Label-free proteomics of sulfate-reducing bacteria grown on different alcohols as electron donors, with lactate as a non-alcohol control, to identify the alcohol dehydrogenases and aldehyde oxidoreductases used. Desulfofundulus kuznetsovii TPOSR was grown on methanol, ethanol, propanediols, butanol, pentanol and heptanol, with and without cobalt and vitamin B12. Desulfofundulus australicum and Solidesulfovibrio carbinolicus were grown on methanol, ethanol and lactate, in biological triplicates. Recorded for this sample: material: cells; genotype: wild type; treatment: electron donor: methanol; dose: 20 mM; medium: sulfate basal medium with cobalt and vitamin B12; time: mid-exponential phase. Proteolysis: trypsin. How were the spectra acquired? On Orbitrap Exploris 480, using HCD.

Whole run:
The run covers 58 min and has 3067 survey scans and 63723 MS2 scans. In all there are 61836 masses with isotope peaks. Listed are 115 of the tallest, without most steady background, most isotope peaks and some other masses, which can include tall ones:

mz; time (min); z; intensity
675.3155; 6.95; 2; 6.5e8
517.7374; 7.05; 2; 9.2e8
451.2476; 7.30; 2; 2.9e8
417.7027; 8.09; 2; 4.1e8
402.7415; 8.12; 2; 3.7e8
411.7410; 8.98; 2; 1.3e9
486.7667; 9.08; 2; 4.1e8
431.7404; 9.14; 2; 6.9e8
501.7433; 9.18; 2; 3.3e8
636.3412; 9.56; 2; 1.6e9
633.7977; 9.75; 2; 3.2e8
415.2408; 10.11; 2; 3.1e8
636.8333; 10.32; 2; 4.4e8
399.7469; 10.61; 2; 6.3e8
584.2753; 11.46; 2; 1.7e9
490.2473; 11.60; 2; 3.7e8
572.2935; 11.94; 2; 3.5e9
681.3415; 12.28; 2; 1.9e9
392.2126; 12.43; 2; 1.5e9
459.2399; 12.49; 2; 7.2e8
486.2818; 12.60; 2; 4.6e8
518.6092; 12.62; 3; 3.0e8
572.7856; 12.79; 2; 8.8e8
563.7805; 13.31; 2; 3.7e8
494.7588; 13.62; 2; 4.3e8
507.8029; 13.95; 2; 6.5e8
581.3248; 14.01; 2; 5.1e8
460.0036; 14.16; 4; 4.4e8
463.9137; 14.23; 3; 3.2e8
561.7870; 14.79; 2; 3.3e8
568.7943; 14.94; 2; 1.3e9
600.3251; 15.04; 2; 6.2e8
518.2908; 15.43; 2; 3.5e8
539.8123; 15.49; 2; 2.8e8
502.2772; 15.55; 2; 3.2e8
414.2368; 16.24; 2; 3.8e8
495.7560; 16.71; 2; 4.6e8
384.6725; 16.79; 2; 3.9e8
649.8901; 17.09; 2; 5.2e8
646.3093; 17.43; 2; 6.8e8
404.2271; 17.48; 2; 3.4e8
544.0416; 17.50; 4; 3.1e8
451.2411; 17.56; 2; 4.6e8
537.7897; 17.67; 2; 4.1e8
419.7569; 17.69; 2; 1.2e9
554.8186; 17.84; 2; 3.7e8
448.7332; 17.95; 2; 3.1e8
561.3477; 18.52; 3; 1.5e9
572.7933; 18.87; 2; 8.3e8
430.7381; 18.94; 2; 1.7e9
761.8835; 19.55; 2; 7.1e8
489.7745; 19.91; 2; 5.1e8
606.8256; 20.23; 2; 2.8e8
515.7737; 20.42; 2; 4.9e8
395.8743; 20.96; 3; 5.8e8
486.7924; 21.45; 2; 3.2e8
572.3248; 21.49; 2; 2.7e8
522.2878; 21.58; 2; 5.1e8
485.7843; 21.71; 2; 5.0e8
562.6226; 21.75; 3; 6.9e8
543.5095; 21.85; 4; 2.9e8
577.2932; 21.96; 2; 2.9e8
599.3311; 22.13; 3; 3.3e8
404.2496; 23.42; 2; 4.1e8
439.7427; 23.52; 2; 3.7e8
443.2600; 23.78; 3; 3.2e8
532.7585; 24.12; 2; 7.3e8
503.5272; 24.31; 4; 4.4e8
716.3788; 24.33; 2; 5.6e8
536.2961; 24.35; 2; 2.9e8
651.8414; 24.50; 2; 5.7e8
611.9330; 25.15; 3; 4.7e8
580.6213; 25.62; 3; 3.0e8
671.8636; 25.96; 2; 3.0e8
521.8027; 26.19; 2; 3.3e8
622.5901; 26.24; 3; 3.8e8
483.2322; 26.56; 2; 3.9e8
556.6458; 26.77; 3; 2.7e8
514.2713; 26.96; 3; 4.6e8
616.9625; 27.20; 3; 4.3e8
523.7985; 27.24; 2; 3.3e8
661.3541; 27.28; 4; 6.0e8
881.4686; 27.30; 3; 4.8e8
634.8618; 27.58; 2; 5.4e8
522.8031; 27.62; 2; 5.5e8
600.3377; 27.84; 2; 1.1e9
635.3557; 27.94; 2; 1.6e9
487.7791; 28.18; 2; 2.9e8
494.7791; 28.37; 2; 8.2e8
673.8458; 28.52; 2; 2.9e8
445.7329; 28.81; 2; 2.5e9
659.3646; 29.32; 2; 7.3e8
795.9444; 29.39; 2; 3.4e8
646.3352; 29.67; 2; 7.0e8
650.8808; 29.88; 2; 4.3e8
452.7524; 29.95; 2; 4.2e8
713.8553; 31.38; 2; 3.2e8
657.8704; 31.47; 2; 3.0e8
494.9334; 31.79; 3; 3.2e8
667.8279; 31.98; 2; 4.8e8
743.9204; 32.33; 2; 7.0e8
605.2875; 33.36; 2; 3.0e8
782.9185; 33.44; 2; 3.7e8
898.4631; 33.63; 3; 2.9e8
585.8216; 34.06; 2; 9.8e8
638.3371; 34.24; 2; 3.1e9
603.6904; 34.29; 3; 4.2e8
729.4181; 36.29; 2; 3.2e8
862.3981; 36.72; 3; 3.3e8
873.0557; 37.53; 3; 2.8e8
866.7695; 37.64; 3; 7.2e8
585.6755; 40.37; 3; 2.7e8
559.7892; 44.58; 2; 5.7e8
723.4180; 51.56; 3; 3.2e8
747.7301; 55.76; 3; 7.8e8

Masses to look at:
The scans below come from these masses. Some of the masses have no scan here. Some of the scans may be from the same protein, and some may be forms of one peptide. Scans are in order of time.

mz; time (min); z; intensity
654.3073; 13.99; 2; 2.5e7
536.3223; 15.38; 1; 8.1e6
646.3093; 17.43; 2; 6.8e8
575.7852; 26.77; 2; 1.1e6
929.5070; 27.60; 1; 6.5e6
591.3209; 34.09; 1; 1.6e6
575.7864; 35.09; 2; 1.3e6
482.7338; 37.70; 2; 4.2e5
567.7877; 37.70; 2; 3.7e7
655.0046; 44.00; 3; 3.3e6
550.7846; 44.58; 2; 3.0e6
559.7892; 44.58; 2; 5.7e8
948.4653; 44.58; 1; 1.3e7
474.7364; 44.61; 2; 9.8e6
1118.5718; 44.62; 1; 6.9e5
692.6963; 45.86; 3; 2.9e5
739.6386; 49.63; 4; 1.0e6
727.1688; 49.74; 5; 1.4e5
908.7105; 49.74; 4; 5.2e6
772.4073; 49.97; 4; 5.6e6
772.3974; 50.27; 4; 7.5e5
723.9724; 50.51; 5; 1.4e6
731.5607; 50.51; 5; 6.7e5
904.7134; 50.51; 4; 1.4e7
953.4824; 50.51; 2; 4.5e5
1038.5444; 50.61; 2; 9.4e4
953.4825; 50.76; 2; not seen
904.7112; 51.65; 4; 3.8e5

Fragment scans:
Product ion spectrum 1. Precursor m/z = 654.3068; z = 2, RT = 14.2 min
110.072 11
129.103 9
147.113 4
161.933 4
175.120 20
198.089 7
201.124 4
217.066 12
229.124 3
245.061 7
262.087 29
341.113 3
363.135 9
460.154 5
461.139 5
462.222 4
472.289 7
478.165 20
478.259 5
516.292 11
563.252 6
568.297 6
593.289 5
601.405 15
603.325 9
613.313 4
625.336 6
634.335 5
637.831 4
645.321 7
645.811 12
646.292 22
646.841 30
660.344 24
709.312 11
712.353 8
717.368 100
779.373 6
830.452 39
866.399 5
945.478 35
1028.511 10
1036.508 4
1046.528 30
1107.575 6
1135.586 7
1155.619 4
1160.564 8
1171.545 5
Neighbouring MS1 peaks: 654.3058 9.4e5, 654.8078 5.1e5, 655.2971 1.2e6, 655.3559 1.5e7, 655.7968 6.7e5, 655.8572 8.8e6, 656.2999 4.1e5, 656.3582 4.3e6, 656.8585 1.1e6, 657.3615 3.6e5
Fragment ions:
mz,ion
175.12,y1 +R
516.29,y5
603.33,y6 +S
660.34,y7 +G
717.37,y8 +G
830.45,y9 +L
945.48,y10 +D
1046.53,y11 +T
1160.56,y12 +N
262.09,b2 +M[+15.9949]N
363.14,b3 +T
478.17,b4 +D
1028.51,y11-H2O
198.09,b2-CH4SO
245.06,b2-NH3
460.15,b4-H2O
461.14,b4-NH3
Peptide matches:
1. M[+15.9949]NTDLGGSGGNLR - 99%

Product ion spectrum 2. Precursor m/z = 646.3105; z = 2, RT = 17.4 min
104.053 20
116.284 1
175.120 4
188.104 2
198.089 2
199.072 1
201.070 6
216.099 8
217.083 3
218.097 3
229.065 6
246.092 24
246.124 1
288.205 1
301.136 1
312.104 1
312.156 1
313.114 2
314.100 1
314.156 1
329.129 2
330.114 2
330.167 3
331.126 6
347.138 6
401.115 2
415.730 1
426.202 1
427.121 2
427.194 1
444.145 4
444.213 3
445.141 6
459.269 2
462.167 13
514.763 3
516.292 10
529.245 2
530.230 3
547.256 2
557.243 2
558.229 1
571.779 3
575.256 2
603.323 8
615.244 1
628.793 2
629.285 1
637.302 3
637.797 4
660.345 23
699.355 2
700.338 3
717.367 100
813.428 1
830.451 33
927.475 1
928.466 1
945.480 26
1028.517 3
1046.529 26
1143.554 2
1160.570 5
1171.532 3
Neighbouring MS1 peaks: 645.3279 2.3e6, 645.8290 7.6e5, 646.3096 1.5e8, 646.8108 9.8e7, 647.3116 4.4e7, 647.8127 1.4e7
Compared with scan 1, the neutral mass is about 15.99 Da lighter. Shared peaks include that scan's y5, y6, y7, y8, y9, y10, y11 and y12. Moved by the same mass: scan 1's b2 to 246.09, b3 to 347.14, b4 to 462.17.
Fragment ions:
mz,ion
175.12,y1 +R
288.21,y2 +L
459.27,y4 +GN
516.29,y5 +G
603.32,y6 +S
660.35,y7 +G
717.37,y8 +G
830.45,y9 +L
415.73,y9(2+)
945.48,y10 +D
1046.53,y11 +T
1160.57,y12 +N
246.09,b2 +MN
347.14,b3 +T
462.17,b4 +D
575.26,b5 +L
699.36,y8-H2O
700.34,y8-NH3
813.43,y9-NH3
927.48,y10-H2O
1028.52,y11-H2O
514.76,y11-H2O(2+)
571.78,y12-H2O(2+)
229.07,b2-NH3
329.13,b3-H2O
330.11,b3-NH3
445.14,b4-NH3
557.24,b5-H2O
558.23,b5-NH3
615.24,b6-NH3
218.10,a2
547.26,a5
637.30,precursor-H2O(2+)
637.80,precursor-NH3(2+)
188.10,int. NT-CO
198.09,int. NT-H2O
199.07,int. TD-H2O
216.10,int. NT
217.08,int. TD
312.16,int. TDL-H2O
313.11,int. NTD-H2O
330.17,int. TDL
331.13,int. NTD
444.21,int. NTDL
104.05,immonium M
Peptide matches:
1. MNTDLGGSGGNLR - 99%

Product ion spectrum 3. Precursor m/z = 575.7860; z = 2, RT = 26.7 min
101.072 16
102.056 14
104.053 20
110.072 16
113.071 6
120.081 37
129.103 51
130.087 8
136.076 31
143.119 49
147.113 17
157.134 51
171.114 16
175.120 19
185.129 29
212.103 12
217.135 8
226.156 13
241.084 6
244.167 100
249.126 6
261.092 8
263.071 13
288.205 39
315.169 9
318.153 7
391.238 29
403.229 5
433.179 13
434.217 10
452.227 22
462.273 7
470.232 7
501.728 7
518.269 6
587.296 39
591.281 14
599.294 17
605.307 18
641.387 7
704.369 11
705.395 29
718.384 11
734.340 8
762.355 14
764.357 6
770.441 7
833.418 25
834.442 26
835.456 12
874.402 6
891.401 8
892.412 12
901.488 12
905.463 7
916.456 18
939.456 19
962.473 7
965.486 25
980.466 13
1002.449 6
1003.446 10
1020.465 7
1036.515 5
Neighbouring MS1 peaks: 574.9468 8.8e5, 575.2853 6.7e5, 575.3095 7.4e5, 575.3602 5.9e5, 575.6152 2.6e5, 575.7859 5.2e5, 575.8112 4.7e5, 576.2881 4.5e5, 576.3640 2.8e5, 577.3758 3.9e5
Fragment ions:
mz,ion
175.12,y1 +R
288.21,y2 +L
403.23,y3 +D
605.31,y4 +W[+15.9949]
718.38,y5 +I
833.42,y6 +D
980.47,y7 +M[+15.9949]
171.11,b2 +GI
318.15,b3 +M[+15.9949]
433.18,b4 +D
587.30,y4-H2O
916.46,y7-CH4SO
143.12,a2
104.05,immonium M
Peptide matches:
1. GIM[+15.9949]DIW[+15.9949]DLR - 90%

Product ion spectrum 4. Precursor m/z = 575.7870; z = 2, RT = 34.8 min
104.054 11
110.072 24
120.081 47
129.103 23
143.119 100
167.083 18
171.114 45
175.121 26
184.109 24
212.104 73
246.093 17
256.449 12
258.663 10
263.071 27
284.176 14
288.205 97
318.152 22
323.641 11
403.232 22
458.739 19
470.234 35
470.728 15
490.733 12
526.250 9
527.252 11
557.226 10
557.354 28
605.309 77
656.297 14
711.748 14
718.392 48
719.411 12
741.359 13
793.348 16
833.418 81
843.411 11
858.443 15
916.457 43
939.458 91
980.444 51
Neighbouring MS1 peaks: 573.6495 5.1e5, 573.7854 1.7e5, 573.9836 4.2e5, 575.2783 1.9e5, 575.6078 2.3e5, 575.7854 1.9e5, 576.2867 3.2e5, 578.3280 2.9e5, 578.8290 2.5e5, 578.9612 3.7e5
Same precursor as scan 3, but 8 min later. Shared peaks include scan 3's b3, y1, y2, y3, y4, y5, y6 and y7.
Fragment ions:
mz,ion
175.12,y1 +R
288.21,y2 +L
403.23,y3 +D
605.31,y4 +W[+15.9949]
718.39,y5 +I
833.42,y6 +D
980.44,y7 +M[+15.9949]
490.73,y7(2+)
171.11,b2 +GI
318.15,b3 +M[+15.9949]
916.46,y7-CH4SO
143.12,a2
263.07,int. M[+15.9949]D
104.05,immonium M
Peptide matches:
1. GIM[+15.9949]DIW[+15.9949]DLR - 90%

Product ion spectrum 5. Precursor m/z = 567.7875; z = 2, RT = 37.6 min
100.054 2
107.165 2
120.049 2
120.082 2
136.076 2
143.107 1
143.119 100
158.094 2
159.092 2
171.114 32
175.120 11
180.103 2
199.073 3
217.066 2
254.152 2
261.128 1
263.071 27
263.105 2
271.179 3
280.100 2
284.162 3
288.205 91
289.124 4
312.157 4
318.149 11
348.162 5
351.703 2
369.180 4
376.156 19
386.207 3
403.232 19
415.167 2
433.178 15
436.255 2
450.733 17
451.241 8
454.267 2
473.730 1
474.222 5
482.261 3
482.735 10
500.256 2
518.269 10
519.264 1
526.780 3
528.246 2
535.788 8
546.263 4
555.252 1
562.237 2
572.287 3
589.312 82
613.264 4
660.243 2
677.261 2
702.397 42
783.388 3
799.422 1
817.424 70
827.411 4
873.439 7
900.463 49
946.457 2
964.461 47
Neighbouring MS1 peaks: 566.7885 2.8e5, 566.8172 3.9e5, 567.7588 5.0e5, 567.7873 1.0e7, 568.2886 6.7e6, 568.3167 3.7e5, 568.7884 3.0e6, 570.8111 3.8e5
Compared with scan 3, this peptide measures about 16.00 Da lighter. The peaks in common include that scan's b2, b3, b4, y1, y2 and y3. Shifted by that mass: that scan's y4 to 589.31, y5 to 702.40, y6 to 817.42, y7 to 964.46.
Fragment ions:
mz,ion
175.12,y1 +R
288.21,y2 +L
403.23,y3 +D
589.31,y4 +W
702.40,y5 +I
351.70,y5(2+)
817.42,y6 +D
964.46,y7 +M[+15.9949]
482.74,y7(2+)
171.11,b2 +GI
318.15,b3 +M[+15.9949]
433.18,b4 +D
546.26,b5 +I
158.09,y1-NH3
271.18,y2-NH3
386.21,y3-NH3
572.29,y4-NH3
799.42,y6-H2O
900.46,y7-CH4SO
946.46,y7-H2O
450.73,y7-CH4SO(2+)
473.73,y7-H2O(2+)
474.22,y7-NH3(2+)
254.15,b3-CH4SO
369.18,b4-CH4SO
415.17,b4-H2O
482.26,b5-CH4SO
143.12,a2
518.27,a5
535.79,precursor-CH4SO(2+)
261.13,int. IM[+15.9949]
263.07,int. M[+15.9949]D
376.16,int. IM[+15.9949]D
562.24,int. M[+15.9949]DIW
159.09,immonium W
Peptide matches:
1. GIM[+15.9949]DIWDLR - 99%

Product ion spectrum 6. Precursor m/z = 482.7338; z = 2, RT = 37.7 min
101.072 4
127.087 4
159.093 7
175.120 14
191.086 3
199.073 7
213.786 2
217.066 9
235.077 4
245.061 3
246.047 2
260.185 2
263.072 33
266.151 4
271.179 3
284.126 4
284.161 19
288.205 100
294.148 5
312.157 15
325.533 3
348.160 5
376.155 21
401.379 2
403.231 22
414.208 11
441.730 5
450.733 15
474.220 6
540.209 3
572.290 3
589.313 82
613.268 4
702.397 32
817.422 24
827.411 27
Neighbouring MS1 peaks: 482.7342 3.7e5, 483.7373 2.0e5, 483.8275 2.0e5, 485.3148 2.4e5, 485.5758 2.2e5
Compared with scan 5, the neutral mass is about 170.11 Da lighter. The two peak together, so the shorter may have broken off the longer in the ion source. The peaks in common include scan 5's y1, y2, y3, y4, y5 and y6. Shifted by that mass: scan 5's b4 to 263.07 (b2 here), b5 to 376.16 (b3 here).
Fragment ions:
mz,ion
175.12,y1 +R
288.21,y2 +L
403.23,y3 +D
589.31,y4 +W
702.40,y5 +I
817.42,y6 +D
263.07,b2 +M[+15.9949]D
376.16,b3 +I
271.18,y2-NH3
572.29,y4-NH3
199.07,b2-CH4SO
245.06,b2-H2O
312.16,b3-CH4SO
613.27,b5-CH4SO
235.08,a2
348.16,a3
450.73,precursor-CH4SO(2+)
474.22,precursor-NH3(2+)
159.09,immonium W
Peptide matches:
1. M[+15.9949]DIWDLR - 99%

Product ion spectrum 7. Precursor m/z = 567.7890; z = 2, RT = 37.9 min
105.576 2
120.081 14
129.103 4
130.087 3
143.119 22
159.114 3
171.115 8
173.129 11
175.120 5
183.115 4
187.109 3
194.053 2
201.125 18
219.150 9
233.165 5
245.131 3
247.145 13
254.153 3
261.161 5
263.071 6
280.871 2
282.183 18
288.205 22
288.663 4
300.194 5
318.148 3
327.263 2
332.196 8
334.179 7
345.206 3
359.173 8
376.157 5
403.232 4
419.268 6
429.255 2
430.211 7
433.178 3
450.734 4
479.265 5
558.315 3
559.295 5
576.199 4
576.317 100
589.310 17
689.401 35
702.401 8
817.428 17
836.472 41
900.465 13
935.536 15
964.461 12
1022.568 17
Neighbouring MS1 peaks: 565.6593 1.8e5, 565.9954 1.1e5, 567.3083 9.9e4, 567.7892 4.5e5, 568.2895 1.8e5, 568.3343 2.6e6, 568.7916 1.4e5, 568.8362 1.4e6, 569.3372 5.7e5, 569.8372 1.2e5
The same precursor as scan 5 and at about the same time. Recurring here: scan 5's b4, y1, y2, y3, y4, y5, y6 and y7.
Fragment ions:
mz,ion
175.12,y1 +R
288.21,y2 +L
403.23,y3 +D
589.31,y4 +W
702.40,y5 +I
817.43,y6 +D
964.46,y7 +M[+15.9949]
171.12,b2 +GI
318.15,b3 +M[+15.9949]
433.18,b4 +D
900.47,y7-CH4SO
254.15,b3-CH4SO
143.12,a2
376.16,int. IM[+15.9949]D
Peptide matches:
1. GIM[+15.9949]DIWDLR - 99%
Probable second peptide in the scan: LSVFLPFNAK (2+, m/z 568.33): b2 201.13, b3 300.19, y3 332.20, y4 479.27, y5 576.32, y6 689.40, y7 836.47, y8 935.54, y9 1022.57

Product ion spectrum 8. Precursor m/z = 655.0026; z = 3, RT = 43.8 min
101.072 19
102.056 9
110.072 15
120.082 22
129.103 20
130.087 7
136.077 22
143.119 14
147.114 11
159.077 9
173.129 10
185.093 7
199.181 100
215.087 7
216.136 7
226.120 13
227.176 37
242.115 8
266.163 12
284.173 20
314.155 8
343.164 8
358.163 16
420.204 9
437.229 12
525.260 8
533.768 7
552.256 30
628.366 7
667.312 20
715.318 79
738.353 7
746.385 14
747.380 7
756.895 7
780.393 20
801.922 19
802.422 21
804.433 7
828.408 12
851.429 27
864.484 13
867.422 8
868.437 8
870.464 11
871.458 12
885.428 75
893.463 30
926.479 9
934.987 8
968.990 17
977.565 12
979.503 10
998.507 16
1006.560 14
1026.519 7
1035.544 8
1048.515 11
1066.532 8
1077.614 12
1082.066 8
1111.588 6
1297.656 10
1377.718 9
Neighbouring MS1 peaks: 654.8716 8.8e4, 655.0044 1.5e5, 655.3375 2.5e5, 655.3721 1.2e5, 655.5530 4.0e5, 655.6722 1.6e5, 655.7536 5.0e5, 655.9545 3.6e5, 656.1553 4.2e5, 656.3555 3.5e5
Fragment ions:
mz,ion
147.11,y1 +K
284.17,y2 +H
746.39,y6
893.46,y7 +F
1006.56,y8 +I
1377.72,y11 +LEE
801.92,y13(2+) +PQ
159.08,b2 +GT
828.41,b8
129.10,y1-H2O
130.09,y1-NH3
266.16,y2-H2O
242.12,b3-H2O
343.16,b4-H2O
101.07,immonium Q
102.06,immonium E
110.07,immonium H
120.08,immonium F
802.42,y13(2+) iso1
Peptide matches:
1. GTTTPQLEEIFFDVTHK - 99%

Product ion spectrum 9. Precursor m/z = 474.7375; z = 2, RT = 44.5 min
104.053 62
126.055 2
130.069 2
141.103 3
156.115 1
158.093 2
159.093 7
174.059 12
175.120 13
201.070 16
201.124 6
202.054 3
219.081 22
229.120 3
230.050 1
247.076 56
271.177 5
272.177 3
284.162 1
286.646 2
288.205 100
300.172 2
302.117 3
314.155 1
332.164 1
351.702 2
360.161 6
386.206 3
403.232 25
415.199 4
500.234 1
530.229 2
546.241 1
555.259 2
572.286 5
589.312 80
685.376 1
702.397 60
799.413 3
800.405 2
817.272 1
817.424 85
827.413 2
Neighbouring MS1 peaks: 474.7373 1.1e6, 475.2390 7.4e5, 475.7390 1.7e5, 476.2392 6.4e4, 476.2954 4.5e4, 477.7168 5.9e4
Relative to scan 6, the neutral mass is about 15.99 Da lighter. Recurring here: that scan's y1, y2, y3, y4, y5 and y6. Shifted by that mass: that scan's b2 to 247.08, b3 to 360.16.
Fragment ions:
mz,ion
175.12,y1 +R
288.21,y2 +L
403.23,y3 +D
589.31,y4 +W
702.40,y5 +I
351.70,y5(2+)
817.42,y6 +D
247.08,b2 +MD
360.16,b3 +I
546.24,b4 +W
158.09,y1-NH3
271.18,y2-NH3
386.21,y3-NH3
572.29,y4-NH3
286.65,y4-NH3(2+)
685.38,y5-NH3
799.41,y6-H2O
800.41,y6-NH3
219.08,a2
332.16,a3
201.12,int. DI-CO
229.12,int. DI
272.18,int. IW-CO
300.17,int. IW
302.12,int. WD
415.20,int. DIW
530.23,int. DIWD
104.05,immonium M
159.09,immonium W
Peptide matches:
1. MDIWDLR - 99%

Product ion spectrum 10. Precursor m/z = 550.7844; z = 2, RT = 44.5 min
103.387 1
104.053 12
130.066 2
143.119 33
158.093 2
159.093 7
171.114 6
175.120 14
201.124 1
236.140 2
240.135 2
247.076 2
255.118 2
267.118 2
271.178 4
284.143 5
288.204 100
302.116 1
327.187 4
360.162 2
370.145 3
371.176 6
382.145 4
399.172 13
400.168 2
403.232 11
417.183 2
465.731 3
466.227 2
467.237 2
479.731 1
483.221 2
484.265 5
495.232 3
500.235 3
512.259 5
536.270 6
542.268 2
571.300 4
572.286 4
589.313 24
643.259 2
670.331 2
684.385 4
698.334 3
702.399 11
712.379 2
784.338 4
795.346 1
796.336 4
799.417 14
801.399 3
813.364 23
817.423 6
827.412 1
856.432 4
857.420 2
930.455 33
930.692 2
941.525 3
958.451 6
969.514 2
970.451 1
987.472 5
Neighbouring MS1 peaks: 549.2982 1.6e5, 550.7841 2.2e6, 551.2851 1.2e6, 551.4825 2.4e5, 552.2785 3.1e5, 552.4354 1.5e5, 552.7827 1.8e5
Against scan 5, this peptide measures about 34.01 Da lighter. The peaks in common include scan 5's b2, y1, y2, y3, y4 and y5. Shifted by that mass, divided by the ion's charge: scan 5's b4 to 399.17, b5 to 512.26, y7 to 930.46, y7(2+) to 465.73.
Fragment ions:
mz,ion
175.12,y1 +R
288.20,y2 +L
403.23,y3 +D
589.31,y4 +W
702.40,y5 +I
799.42,y6 +D[-18.0106]
930.46,y7 +M
465.73,y7(2+)
171.11,b2 +GI
399.17,b4 +MD[-18.0106]
512.26,b5 +I
698.33,b6 +W
813.36,b7 +D
158.09,y1-NH3
271.18,y2-NH3
571.30,y4-H2O
572.29,y4-NH3
684.39,y5-H2O
284.14,b3-H2O
795.35,b7-H2O
143.12,a2
371.18,a4
484.27,a5
542.27,precursor-NH3(2+)
302.12,int. WD
104.05,immonium M
159.09,immonium W
Peptide matches:
1. GIMD[-18.0106]IWDLR - 50%
2. another sequence or form - 50%

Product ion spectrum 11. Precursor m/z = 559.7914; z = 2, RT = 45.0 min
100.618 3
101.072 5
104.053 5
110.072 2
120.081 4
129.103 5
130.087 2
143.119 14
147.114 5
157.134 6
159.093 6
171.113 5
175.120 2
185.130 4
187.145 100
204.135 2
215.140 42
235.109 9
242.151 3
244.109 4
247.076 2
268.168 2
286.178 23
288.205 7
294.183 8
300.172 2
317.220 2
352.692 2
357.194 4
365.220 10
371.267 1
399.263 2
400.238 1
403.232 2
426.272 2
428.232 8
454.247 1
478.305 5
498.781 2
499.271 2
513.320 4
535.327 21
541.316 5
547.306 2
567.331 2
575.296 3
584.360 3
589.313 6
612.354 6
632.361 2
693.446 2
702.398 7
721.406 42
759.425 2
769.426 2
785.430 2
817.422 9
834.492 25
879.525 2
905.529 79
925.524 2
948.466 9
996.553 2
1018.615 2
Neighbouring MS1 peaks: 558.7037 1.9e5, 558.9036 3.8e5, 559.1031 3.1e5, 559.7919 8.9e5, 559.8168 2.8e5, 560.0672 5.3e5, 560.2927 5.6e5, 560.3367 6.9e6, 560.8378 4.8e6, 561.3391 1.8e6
Compared with scan 5, the neutral mass is about 15.99 Da lighter. Recurring here: that scan's b2, y1, y2, y3, y4, y5 and y6. Shifted by that mass: that scan's y7 to 948.47.
Fragment ions:
mz,ion
175.12,y1 +R
288.21,y2 +L
403.23,y3 +D
589.31,y4 +W
702.40,y5 +I
817.42,y6 +D
948.47,y7 +M
171.11,b2 +GI
143.12,a2
104.05,immonium M
159.09,immonium W
Peptide matches:
1. GIMDIWDLR - 90%
Probable second peptide in the scan: TLALWGLAFK (2+, m/z 560.34): y1 147.11, b2 215.14, b3 286.18, y2 294.18, y3 365.22, b4 399.26, y4 478.31, y5 535.33, y6 721.41, y7 834.49, y8 905.53, y9 1018.62

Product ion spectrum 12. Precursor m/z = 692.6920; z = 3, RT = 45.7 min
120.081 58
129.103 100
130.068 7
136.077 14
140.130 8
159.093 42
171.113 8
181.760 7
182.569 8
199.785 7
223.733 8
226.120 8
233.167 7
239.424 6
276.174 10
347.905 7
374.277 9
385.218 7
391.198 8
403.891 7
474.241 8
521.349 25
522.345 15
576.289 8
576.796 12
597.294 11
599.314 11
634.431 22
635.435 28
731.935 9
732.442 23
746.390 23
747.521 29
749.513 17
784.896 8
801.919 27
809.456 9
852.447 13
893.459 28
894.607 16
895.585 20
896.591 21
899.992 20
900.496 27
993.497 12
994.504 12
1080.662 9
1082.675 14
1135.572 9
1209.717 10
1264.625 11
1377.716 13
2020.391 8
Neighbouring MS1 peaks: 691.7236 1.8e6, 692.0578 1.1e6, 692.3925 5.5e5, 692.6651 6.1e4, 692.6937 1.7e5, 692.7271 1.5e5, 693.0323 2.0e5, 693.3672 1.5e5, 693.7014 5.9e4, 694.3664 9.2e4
Against scan 8, the neutral mass is about 113.07 Da heavier. Shared peaks include scan 8's y6, y7, y11 and y13(2+).
Fragment ions:
mz,ion
385.22,y3 +THK
599.31,y5 +DV
746.39,y6 +F
893.46,y7 +F
1135.57,y9 +EI
1264.63,y10 +E
1377.72,y11 +L
801.92,y13(2+) +PQ
852.45,y14(2+) +T
171.11,b2 +LG
129.10,y1-H2O
597.29,int. PQLEE
120.08,immonium F
Peptide matches:
1. LGTTTPQLEEIFFDVTHK - 90%

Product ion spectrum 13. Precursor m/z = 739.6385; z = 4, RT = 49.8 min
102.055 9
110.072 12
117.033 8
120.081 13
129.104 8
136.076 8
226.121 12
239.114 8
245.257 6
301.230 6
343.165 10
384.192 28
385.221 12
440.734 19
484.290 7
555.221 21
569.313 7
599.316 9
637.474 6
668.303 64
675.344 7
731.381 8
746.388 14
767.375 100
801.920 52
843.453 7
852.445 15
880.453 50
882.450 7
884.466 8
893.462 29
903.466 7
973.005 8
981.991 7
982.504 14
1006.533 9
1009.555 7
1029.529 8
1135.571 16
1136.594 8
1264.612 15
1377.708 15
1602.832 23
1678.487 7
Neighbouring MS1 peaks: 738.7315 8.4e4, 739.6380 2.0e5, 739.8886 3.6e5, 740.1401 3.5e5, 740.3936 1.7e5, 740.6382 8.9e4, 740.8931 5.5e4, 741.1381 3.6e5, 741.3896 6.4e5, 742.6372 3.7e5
Relative to scan 12, the neutral mass is about 879.47 Da heavier. Recurring here: scan 12's y5, y6, y7, y9, y10, y11, y13(2+) and y14(2+).
Fragment ions:
mz,ion
385.22,y3 +THK
484.29,y4 +V
599.32,y5 +D
746.39,y6 +F
893.46,y7 +F
1006.53,y8 +I
1135.57,y9 +E
1264.61,y10 +E
1377.71,y11 +L
1602.83,y13 +PQ
801.92,y13(2+)
852.45,y14(2+) +T
981.99,y17(2+) +GTT
555.22,b6
668.30,b7 +I
767.38,b8 +V
384.19,b8(2+)
880.45,b9 +L
440.73,b9(2+)
129.10,y1-H2O
973.01,y17-H2O(2+)
1029.53,y18-H2O(2+)
226.12,int. PQ
239.11,int. TH
102.06,immonium E
110.07,immonium H
120.08,immonium F
Peptide matches:
1. HGSTGDIVLLGTTTPQLEEIFFDVTHK - 99%

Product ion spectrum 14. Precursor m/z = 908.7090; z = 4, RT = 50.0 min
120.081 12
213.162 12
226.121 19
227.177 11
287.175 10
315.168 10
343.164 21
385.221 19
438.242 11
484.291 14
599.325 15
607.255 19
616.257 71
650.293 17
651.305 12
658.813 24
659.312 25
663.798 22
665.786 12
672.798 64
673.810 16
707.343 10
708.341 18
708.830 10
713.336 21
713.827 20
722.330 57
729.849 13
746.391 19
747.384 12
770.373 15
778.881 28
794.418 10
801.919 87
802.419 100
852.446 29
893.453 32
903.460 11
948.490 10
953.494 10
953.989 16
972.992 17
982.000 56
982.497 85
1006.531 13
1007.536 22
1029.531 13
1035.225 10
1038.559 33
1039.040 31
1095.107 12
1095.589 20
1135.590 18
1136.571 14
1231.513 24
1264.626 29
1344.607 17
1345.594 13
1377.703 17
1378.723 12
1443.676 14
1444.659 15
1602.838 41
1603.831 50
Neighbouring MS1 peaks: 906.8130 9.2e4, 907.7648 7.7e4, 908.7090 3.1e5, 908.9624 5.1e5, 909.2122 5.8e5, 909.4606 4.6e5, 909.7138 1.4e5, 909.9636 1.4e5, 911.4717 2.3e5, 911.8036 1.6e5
Against scan 13, the neutral mass is about 676.28 Da heavier. The peaks in common include scan 13's y8, y9, y10, y11, y13, y13(2+), y14(2+) and y17(2+). Shifted by that mass, divided by the ion's charge: that scan's b6 to 1231.51 (b13 here), b7 to 1344.61 (b14 here), b8 to 1443.68 (b15 here), b8(2+) to 722.33 (b15(2+) here), b9(2+) to 778.88 (b16(2+) here).
Fragment ions:
mz,ion
385.22,y3 +THK
484.29,y4 +V
599.33,y5 +D
746.39,y6 +F
893.45,y7 +F
1006.53,y8 +I
1135.59,y9 +E
1264.63,y10 +E
1377.70,y11 +L
1602.84,y13 +PQ
801.92,y13(2+)
852.45,y14(2+) +T
953.49,y16(2+) +TT
982.00,y17(2+) +G
1038.56,y18(2+) +L
1095.11,y19(2+) +L
315.17,b4
1231.51,b13
616.26,b13(2+)
1344.61,b14 +I
672.80,b14(2+)
1443.68,b15 +V
722.33,b15(2+)
778.88,b16(2+) +L
972.99,y17-H2O(2+)
1029.53,y18-H2O(2+)
607.26,b13-H2O(2+)
663.80,b14-H2O(2+)
713.34,b15-H2O(2+)
713.83,b15-NH3(2+)
770.37,b16-NH3(2+)
287.18,a4
213.16,int. IV
226.12,int. PQ
227.18,int. LL
120.08,immonium F
802.42,y13(2+) iso1
953.99,y16(2+) iso1
982.50,y17(2+) iso1
1603.83,y13 iso1
Peptide matches:
1. GSGLTNM[+15.9949]HGSTGDIVLLGTTTPQLEEIFFDVTHK - 99%

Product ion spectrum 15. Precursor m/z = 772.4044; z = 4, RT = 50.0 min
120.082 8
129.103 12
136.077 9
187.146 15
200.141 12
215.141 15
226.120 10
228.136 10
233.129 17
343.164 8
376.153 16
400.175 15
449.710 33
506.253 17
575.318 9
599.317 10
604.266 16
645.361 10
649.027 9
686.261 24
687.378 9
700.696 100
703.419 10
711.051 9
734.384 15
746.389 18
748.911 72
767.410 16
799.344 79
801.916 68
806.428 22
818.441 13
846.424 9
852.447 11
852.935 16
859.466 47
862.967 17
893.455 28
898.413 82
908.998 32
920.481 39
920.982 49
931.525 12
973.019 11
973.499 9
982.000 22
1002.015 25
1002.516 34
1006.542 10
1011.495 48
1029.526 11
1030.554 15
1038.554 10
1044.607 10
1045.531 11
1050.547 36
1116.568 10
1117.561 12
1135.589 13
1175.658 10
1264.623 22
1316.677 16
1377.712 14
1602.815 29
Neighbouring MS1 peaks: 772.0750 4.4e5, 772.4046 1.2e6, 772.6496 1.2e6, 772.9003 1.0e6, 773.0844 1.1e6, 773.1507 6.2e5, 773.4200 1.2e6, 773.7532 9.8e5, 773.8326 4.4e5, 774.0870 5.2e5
Relative to scan 13, the neutral mass is about 131.06 Da heavier. Recurring here: that scan's y8, y9, y10, y11, y13, y13(2+), y14(2+) and y17(2+). Shifted by that mass: that scan's b9 to 1011.50 (b10 here).
Fragment ions:
mz,ion
599.32,y5
746.39,y6 +F
893.46,y7 +F
1006.54,y8 +I
1135.59,y9 +E
1264.62,y10 +E
1377.71,y11 +L
1602.82,y13 +PQ
801.92,y13(2+)
852.45,y14(2+) +T
982.00,y17(2+) +GTT
686.26,b7
799.34,b8 +I
400.18,b8(2+)
898.41,b9 +V
449.71,b9(2+)
1011.50,b10 +L
506.25,b10(2+)
129.10,y1-H2O
1117.56,y9-H2O
1029.53,y18-H2O(2+)
846.42,b17-H2O(2+)
226.12,int. PQ
120.08,immonium F
Peptide matches:
1. MHGSTGDIVLLGTTTPQLEEIFFDVTHK - 90%

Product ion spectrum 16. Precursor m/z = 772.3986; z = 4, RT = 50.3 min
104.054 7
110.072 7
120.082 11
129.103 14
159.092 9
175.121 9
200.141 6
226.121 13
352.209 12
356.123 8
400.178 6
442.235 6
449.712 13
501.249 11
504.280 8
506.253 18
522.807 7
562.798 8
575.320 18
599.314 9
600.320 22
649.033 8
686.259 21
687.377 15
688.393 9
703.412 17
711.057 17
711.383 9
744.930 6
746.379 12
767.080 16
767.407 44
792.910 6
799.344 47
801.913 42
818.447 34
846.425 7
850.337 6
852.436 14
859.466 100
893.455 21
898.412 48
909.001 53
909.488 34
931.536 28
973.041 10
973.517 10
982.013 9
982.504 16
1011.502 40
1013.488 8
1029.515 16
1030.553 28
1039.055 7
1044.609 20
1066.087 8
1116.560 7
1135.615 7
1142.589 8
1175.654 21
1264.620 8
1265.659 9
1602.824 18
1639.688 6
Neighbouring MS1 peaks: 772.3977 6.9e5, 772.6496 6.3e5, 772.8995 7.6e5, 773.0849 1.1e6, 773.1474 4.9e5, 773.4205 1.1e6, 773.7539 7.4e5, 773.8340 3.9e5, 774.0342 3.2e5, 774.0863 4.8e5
Same precursor as scan 15 and at about the same time. The peaks in common include scan 15's y5, y6, y7, y10, y13, y13(2+), y14(2+) and y17(2+).
Fragment ions:
mz,ion
599.31,y5
746.38,y6 +F
893.46,y7 +F
1264.62,y10 +EEI
1602.82,y13 +PQL
801.91,y13(2+)
852.44,y14(2+) +T
982.01,y17(2+) +GTT
686.26,b7
799.34,b8 +I
400.18,b8(2+)
898.41,b9 +V
449.71,b9(2+)
1011.50,b10 +L
506.25,b10(2+)
562.80,b11(2+) +L
129.10,y1-H2O
792.91,y13-H2O(2+)
1029.52,y18-H2O(2+)
1135.62,y20-H2O(2+)
846.43,b17-H2O(2+)
104.05,immonium M
110.07,immonium H
120.08,immonium F
Peptide matches:
1. MHGSTGDIVLLGTTTPQLEEIFFDVTHK - 90%

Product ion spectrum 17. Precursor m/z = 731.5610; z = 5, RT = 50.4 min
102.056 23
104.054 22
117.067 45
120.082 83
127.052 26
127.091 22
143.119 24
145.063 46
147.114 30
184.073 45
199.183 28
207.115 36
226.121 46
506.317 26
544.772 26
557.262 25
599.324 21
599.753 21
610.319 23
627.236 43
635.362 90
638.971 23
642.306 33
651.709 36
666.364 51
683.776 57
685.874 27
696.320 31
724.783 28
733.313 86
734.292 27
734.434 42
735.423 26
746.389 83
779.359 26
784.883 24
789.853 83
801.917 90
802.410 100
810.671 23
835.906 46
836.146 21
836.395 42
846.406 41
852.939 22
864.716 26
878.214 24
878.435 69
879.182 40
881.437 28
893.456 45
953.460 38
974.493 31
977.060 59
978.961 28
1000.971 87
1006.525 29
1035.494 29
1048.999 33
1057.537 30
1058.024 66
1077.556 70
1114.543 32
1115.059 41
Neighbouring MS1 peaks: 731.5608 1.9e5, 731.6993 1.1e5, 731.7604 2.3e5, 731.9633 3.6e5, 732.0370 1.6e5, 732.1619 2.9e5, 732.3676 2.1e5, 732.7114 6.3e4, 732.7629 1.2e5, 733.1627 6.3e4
Fragment ions:
mz,ion
147.11,y1 +K
599.32,y5
746.39,y6 +F
893.46,y7 +F
801.92,y13(2+)
145.06,b2 +GS
627.24,b13(2+)
683.78,b14(2+) +I
733.31,b15(2+) +V
789.85,b16(2+) +L
846.41,b17(2+) +L
127.05,b2-H2O
184.07,b3-H2O
117.07,a2
102.06,immonium E
104.05,immonium M
120.08,immonium F
Peptide matches:
1. GSGLTNMHGSTGDIVLLGTTTPQLEEIFFDVTHK plus a calcium ion in place of two protons (+37.947 Da), site not determined - 40%
2. another sequence or form - 60%

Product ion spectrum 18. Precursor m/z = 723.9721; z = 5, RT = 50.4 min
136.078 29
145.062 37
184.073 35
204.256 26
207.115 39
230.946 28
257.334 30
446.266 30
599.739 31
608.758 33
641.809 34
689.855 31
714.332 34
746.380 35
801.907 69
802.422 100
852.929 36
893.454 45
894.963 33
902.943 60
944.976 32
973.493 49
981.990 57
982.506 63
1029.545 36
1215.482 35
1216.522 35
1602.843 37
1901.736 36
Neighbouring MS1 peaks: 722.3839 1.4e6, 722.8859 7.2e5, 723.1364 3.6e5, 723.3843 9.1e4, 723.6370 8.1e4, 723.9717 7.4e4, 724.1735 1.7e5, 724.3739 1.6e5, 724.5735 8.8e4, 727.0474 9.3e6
Against scan 14, the neutral mass is about 15.98 Da lighter. Shared peaks include that scan's y6, y7, y13, y13(2+) and y17(2+). Moved by the same mass, divided by the ion's charge: that scan's b15(2+) to 714.33.
Fragment ions:
mz,ion
746.38,y6
893.45,y7 +F
1602.84,y13
801.91,y13(2+)
902.94,y15(2+) +TT
981.99,y17(2+) +GT
145.06,b2 +GS
1215.48,b13
714.33,b15(2+) +IV
944.98,y16-NH3(2+)
973.49,y17-NH3(2+)
1029.55,y18-H2O(2+)
184.07,b3-H2O
599.74,b13-NH3(2+)
Peptide matches:
1. GSGLTNMHGSTGDIVLLGTTTPQLEEIFFDVTHK - 60%
2. another sequence or form - 40%

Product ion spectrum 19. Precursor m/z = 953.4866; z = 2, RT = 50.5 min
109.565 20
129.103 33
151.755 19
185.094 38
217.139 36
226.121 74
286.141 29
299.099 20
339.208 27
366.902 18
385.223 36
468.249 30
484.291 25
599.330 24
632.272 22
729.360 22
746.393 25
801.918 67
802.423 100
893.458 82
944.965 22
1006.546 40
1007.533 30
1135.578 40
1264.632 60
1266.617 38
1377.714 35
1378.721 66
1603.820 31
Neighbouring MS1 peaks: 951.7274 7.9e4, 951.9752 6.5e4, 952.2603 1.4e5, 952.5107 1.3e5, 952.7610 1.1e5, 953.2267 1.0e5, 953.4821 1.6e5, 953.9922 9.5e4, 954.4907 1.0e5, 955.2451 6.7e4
Against scan 8, this peptide measures about 57.03 Da lighter. Shared peaks include that scan's y6, y7, y8, y11 and y13(2+).
Fragment ions:
mz,ion
385.22,y3 +THK
484.29,y4 +V
746.39,y6 +FD
893.46,y7 +F
1006.55,y8 +I
1135.58,y9 +E
1264.63,y10 +E
1377.71,y11 +L
801.92,y13(2+) +PQ
129.10,y1-H2O
729.36,y6-NH3
185.09,b2-H2O
286.14,b3-H2O
226.12,int. PQ
339.21,int. PQL
468.25,int. PQLE
802.42,y13(2+) iso1
Peptide matches:
1. TTTPQLEEIFFDVTHK - 99%

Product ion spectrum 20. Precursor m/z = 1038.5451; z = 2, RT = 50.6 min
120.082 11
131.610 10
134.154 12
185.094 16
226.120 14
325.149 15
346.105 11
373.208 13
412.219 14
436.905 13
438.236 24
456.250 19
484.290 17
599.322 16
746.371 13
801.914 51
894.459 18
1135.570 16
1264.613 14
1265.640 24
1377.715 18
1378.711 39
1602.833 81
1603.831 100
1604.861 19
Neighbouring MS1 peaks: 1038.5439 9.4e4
Same neutral mass as scan 12, in a different charge state, but 5 min later. Recurring here: that scan's y5, y9, y10, y11 and y13(2+).
Fragment ions:
mz,ion
484.29,y4
599.32,y5 +D
746.37,y6 +F
1135.57,y9 +EIF
1264.61,y10 +E
1377.72,y11 +L
1602.83,y13 +PQ
801.91,y13(2+)
373.21,b4
894.46,y15-NH3(2+)
456.25,b5-H2O
226.12,int. PQ
120.08,immonium F
1603.83,y13 iso1
Peptide matches:
1. LGTTTPQLEEIFFDVTHK - 90%

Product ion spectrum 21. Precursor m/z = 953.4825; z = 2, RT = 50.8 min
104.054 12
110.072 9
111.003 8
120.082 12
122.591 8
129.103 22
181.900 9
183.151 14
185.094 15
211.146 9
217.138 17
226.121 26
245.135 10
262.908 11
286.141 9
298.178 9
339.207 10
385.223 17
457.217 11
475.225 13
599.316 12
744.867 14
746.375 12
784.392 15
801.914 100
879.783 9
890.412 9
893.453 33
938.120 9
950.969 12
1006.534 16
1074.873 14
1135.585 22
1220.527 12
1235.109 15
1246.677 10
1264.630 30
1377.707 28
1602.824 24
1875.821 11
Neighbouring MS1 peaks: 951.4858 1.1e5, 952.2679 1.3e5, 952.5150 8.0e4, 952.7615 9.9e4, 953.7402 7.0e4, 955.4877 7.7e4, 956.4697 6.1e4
Same precursor as scan 19 and at about the same time. Recurring here: that scan's y3, y6, y7, y8, y9, y10, y11 and y13(2+).
Fragment ions:
mz,ion
385.22,y3 +THK
599.32,y5 +DV
746.38,y6 +F
893.45,y7 +F
1006.53,y8 +I
1135.59,y9 +E
1264.63,y10 +E
1377.71,y11 +L
1602.82,y13 +PQ
801.91,y13(2+)
129.10,y1-H2O
744.87,y12-NH3(2+)
185.09,b2-H2O
286.14,b3-H2O
226.12,int. PQ
110.07,immonium H
120.08,immonium F
Peptide matches:
1. TTTPQLEEIFFDVTHK - 90%

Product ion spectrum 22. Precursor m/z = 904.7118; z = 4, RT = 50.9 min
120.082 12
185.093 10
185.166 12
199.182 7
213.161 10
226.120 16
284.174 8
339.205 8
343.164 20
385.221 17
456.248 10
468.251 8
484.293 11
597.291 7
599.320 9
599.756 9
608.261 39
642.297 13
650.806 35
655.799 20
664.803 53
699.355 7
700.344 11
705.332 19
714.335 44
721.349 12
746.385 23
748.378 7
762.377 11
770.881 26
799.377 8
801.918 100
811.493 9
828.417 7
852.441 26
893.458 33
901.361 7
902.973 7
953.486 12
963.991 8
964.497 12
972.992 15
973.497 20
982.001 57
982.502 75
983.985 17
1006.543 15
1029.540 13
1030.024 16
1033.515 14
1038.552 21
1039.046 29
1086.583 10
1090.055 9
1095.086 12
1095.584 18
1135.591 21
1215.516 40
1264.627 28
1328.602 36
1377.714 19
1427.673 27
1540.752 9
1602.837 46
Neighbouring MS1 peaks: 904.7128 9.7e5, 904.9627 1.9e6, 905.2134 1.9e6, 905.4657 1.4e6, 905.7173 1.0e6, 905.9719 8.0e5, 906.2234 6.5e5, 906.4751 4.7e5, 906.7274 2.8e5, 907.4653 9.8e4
Relative to scan 14, this peptide measures about 15.99 Da lighter. The peaks in common include that scan's y11, y13, y13(2+), y14(2+), y16(2+), y17(2+), y18(2+) and y19(2+). Moved by the same mass, divided by the ion's charge: that scan's b13 to 1215.52, b13(2+) to 608.26, b14 to 1328.60, b14(2+) to 664.80, b15 to 1427.67.
Fragment ions:
mz,ion
284.17,y2 +HK
385.22,y3 +T
484.29,y4 +V
599.32,y5 +D
746.39,y6 +F
893.46,y7 +F
1006.54,y8 +I
1135.59,y9 +E
1264.63,y10 +E
1377.71,y11 +L
1602.84,y13 +PQ
801.92,y13(2+)
852.44,y14(2+) +T
902.97,y15(2+) +T
953.49,y16(2+) +T
982.00,y17(2+) +G
1038.55,y18(2+) +L
1095.09,y19(2+) +L
1215.52,b13
608.26,b13(2+)
1328.60,b14 +I
664.80,b14(2+)
1427.67,b15 +V
714.34,b15(2+)
1540.75,b16 +L
770.88,b16(2+)
972.99,y17-H2O(2+)
973.50,y17-NH3(2+)
1030.02,y18-NH3(2+)
1086.58,y19-NH3(2+)
655.80,b14-H2O(2+)
705.33,b15-H2O(2+)
185.17,int. IV-CO
213.16,int. IV
226.12,int. PQ
339.21,int. PQL
468.25,int. PQLE
597.29,int. PQLEE
120.08,immonium F
982.50,y17(2+) iso1
1039.05,y18(2+) iso1
1095.58,y19(2+) iso1
Peptide matches:
1. GSGLTNMHGSTGDIVLLGTTTPQLEEIFFDVTHK - 99%

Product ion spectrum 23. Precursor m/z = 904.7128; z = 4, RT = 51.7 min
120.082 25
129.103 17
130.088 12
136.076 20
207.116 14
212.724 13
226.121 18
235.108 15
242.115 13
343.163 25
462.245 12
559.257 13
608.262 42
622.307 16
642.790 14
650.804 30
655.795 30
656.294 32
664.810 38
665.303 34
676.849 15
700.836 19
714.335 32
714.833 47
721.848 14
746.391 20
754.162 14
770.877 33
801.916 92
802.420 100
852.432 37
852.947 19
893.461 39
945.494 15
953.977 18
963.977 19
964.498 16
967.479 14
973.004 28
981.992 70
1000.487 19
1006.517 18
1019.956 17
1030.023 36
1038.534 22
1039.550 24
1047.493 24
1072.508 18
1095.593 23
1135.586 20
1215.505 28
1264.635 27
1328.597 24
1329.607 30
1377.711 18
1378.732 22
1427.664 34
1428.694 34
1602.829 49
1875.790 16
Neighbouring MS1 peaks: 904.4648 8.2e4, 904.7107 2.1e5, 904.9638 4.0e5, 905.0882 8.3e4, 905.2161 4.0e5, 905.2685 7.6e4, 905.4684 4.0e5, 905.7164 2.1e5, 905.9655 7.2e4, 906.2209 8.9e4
Same precursor as scan 22. Shared peaks include that scan's y9, y10, y11, y13, y13(2+), y14(2+), y17(2+) and y18(2+).
Fragment ions:
mz,ion
746.39,y6
893.46,y7 +F
1006.52,y8 +I
1135.59,y9 +E
1264.64,y10 +E
1377.71,y11 +L
1602.83,y13 +PQ
801.92,y13(2+)
852.43,y14(2+) +T
981.99,y17(2+) +GTT
1038.53,y18(2+) +L
1215.51,b13
608.26,b13(2+)
1328.60,b14 +I
664.81,b14(2+)
1427.66,b15 +V
714.34,b15(2+)
770.88,b16(2+) +L
129.10,y1-H2O
130.09,y1-NH3
973.00,y17-H2O(2+)
1030.02,y18-NH3(2+)
655.80,b14-H2O(2+)
656.29,b14-NH3(2+)
1047.49,b22-NH3(2+)
226.12,int. PQ
120.08,immonium F
714.83,b15(2+) iso1
802.42,y13(2+) iso1
1329.61,b14 iso1
Peptide matches:
1. GSGLTNMHGSTGDIVLLGTTTPQLEEIFFDVTHK - 90%

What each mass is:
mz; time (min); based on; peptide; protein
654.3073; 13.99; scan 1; M[+15.9949]NTDLGGSGGNLR; dsrA
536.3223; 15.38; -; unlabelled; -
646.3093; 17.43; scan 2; MNTDLGGSGGNLR; dsrA
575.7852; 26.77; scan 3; GIM[+15.9949]DIW[+15.9949]DLR; dsrA
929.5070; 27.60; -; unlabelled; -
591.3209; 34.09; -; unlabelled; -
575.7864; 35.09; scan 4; GIM[+15.9949]DIW[+15.9949]DLR; dsrA
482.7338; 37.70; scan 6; M[+15.9949]DIWDLR; dsrA
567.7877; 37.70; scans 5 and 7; GIM[+15.9949]DIWDLR; dsrA
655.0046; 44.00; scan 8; GTTTPQLEEIFFDVTHK; dsrA
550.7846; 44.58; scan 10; GIMD[-18.0106]IWDLR (uncertain); dsrA, if the peptide is right
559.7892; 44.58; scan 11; GIMDIWDLR; dsrA
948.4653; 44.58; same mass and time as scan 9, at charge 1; MDIWDLR; dsrA
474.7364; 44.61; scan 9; MDIWDLR; dsrA
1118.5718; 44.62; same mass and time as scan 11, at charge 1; GIMDIWDLR; dsrA
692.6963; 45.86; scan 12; LGTTTPQLEEIFFDVTHK; dsrA
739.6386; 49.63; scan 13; HGSTGDIVLLGTTTPQLEEIFFDVTHK; dsrA
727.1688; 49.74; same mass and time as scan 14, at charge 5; GSGLTNM[+15.9949]HGSTGDIVLLGTTTPQLEEIFFDVTHK; dsrA
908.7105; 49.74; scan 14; GSGLTNM[+15.9949]HGSTGDIVLLGTTTPQLEEIFFDVTHK; dsrA
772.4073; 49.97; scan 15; MHGSTGDIVLLGTTTPQLEEIFFDVTHK; dsrA
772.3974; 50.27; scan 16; MHGSTGDIVLLGTTTPQLEEIFFDVTHK; dsrA
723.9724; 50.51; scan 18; GSGLTNMHGSTGDIVLLGTTTPQLEEIFFDVTHK (uncertain); dsrA, if the peptide is right
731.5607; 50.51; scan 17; GSGLTNMHGSTGDIVLLGTTTPQLEEIFFDVTHK with a calcium ion in place of two protons (+37.947 Da); the site is not settled (only a guess); dsrA, if the peptide is right
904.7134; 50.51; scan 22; GSGLTNMHGSTGDIVLLGTTTPQLEEIFFDVTHK; dsrA
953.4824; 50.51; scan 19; TTTPQLEEIFFDVTHK; dsrA
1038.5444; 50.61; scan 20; LGTTTPQLEEIFFDVTHK; dsrA
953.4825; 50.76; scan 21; TTTPQLEEIFFDVTHK; dsrA
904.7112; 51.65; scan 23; GSGLTNMHGSTGDIVLLGTTTPQLEEIFFDVTHK; dsrA

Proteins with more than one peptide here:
- Scans 1, 2, 3, 4, 5, 6, 7, 8, 9, 11, 12, 13, 14, 15, 16, 19, 20, 21, 22 and 23: 9 peptides of Dissimilatory-type sulfite reductase subunit alpha (dsrA, A0A4P6I528, Solidesulfovibrio carbinolicus). These scans cover residues 117-172 of its 437 residues. Scans 10, 17 and 18 may belong here too.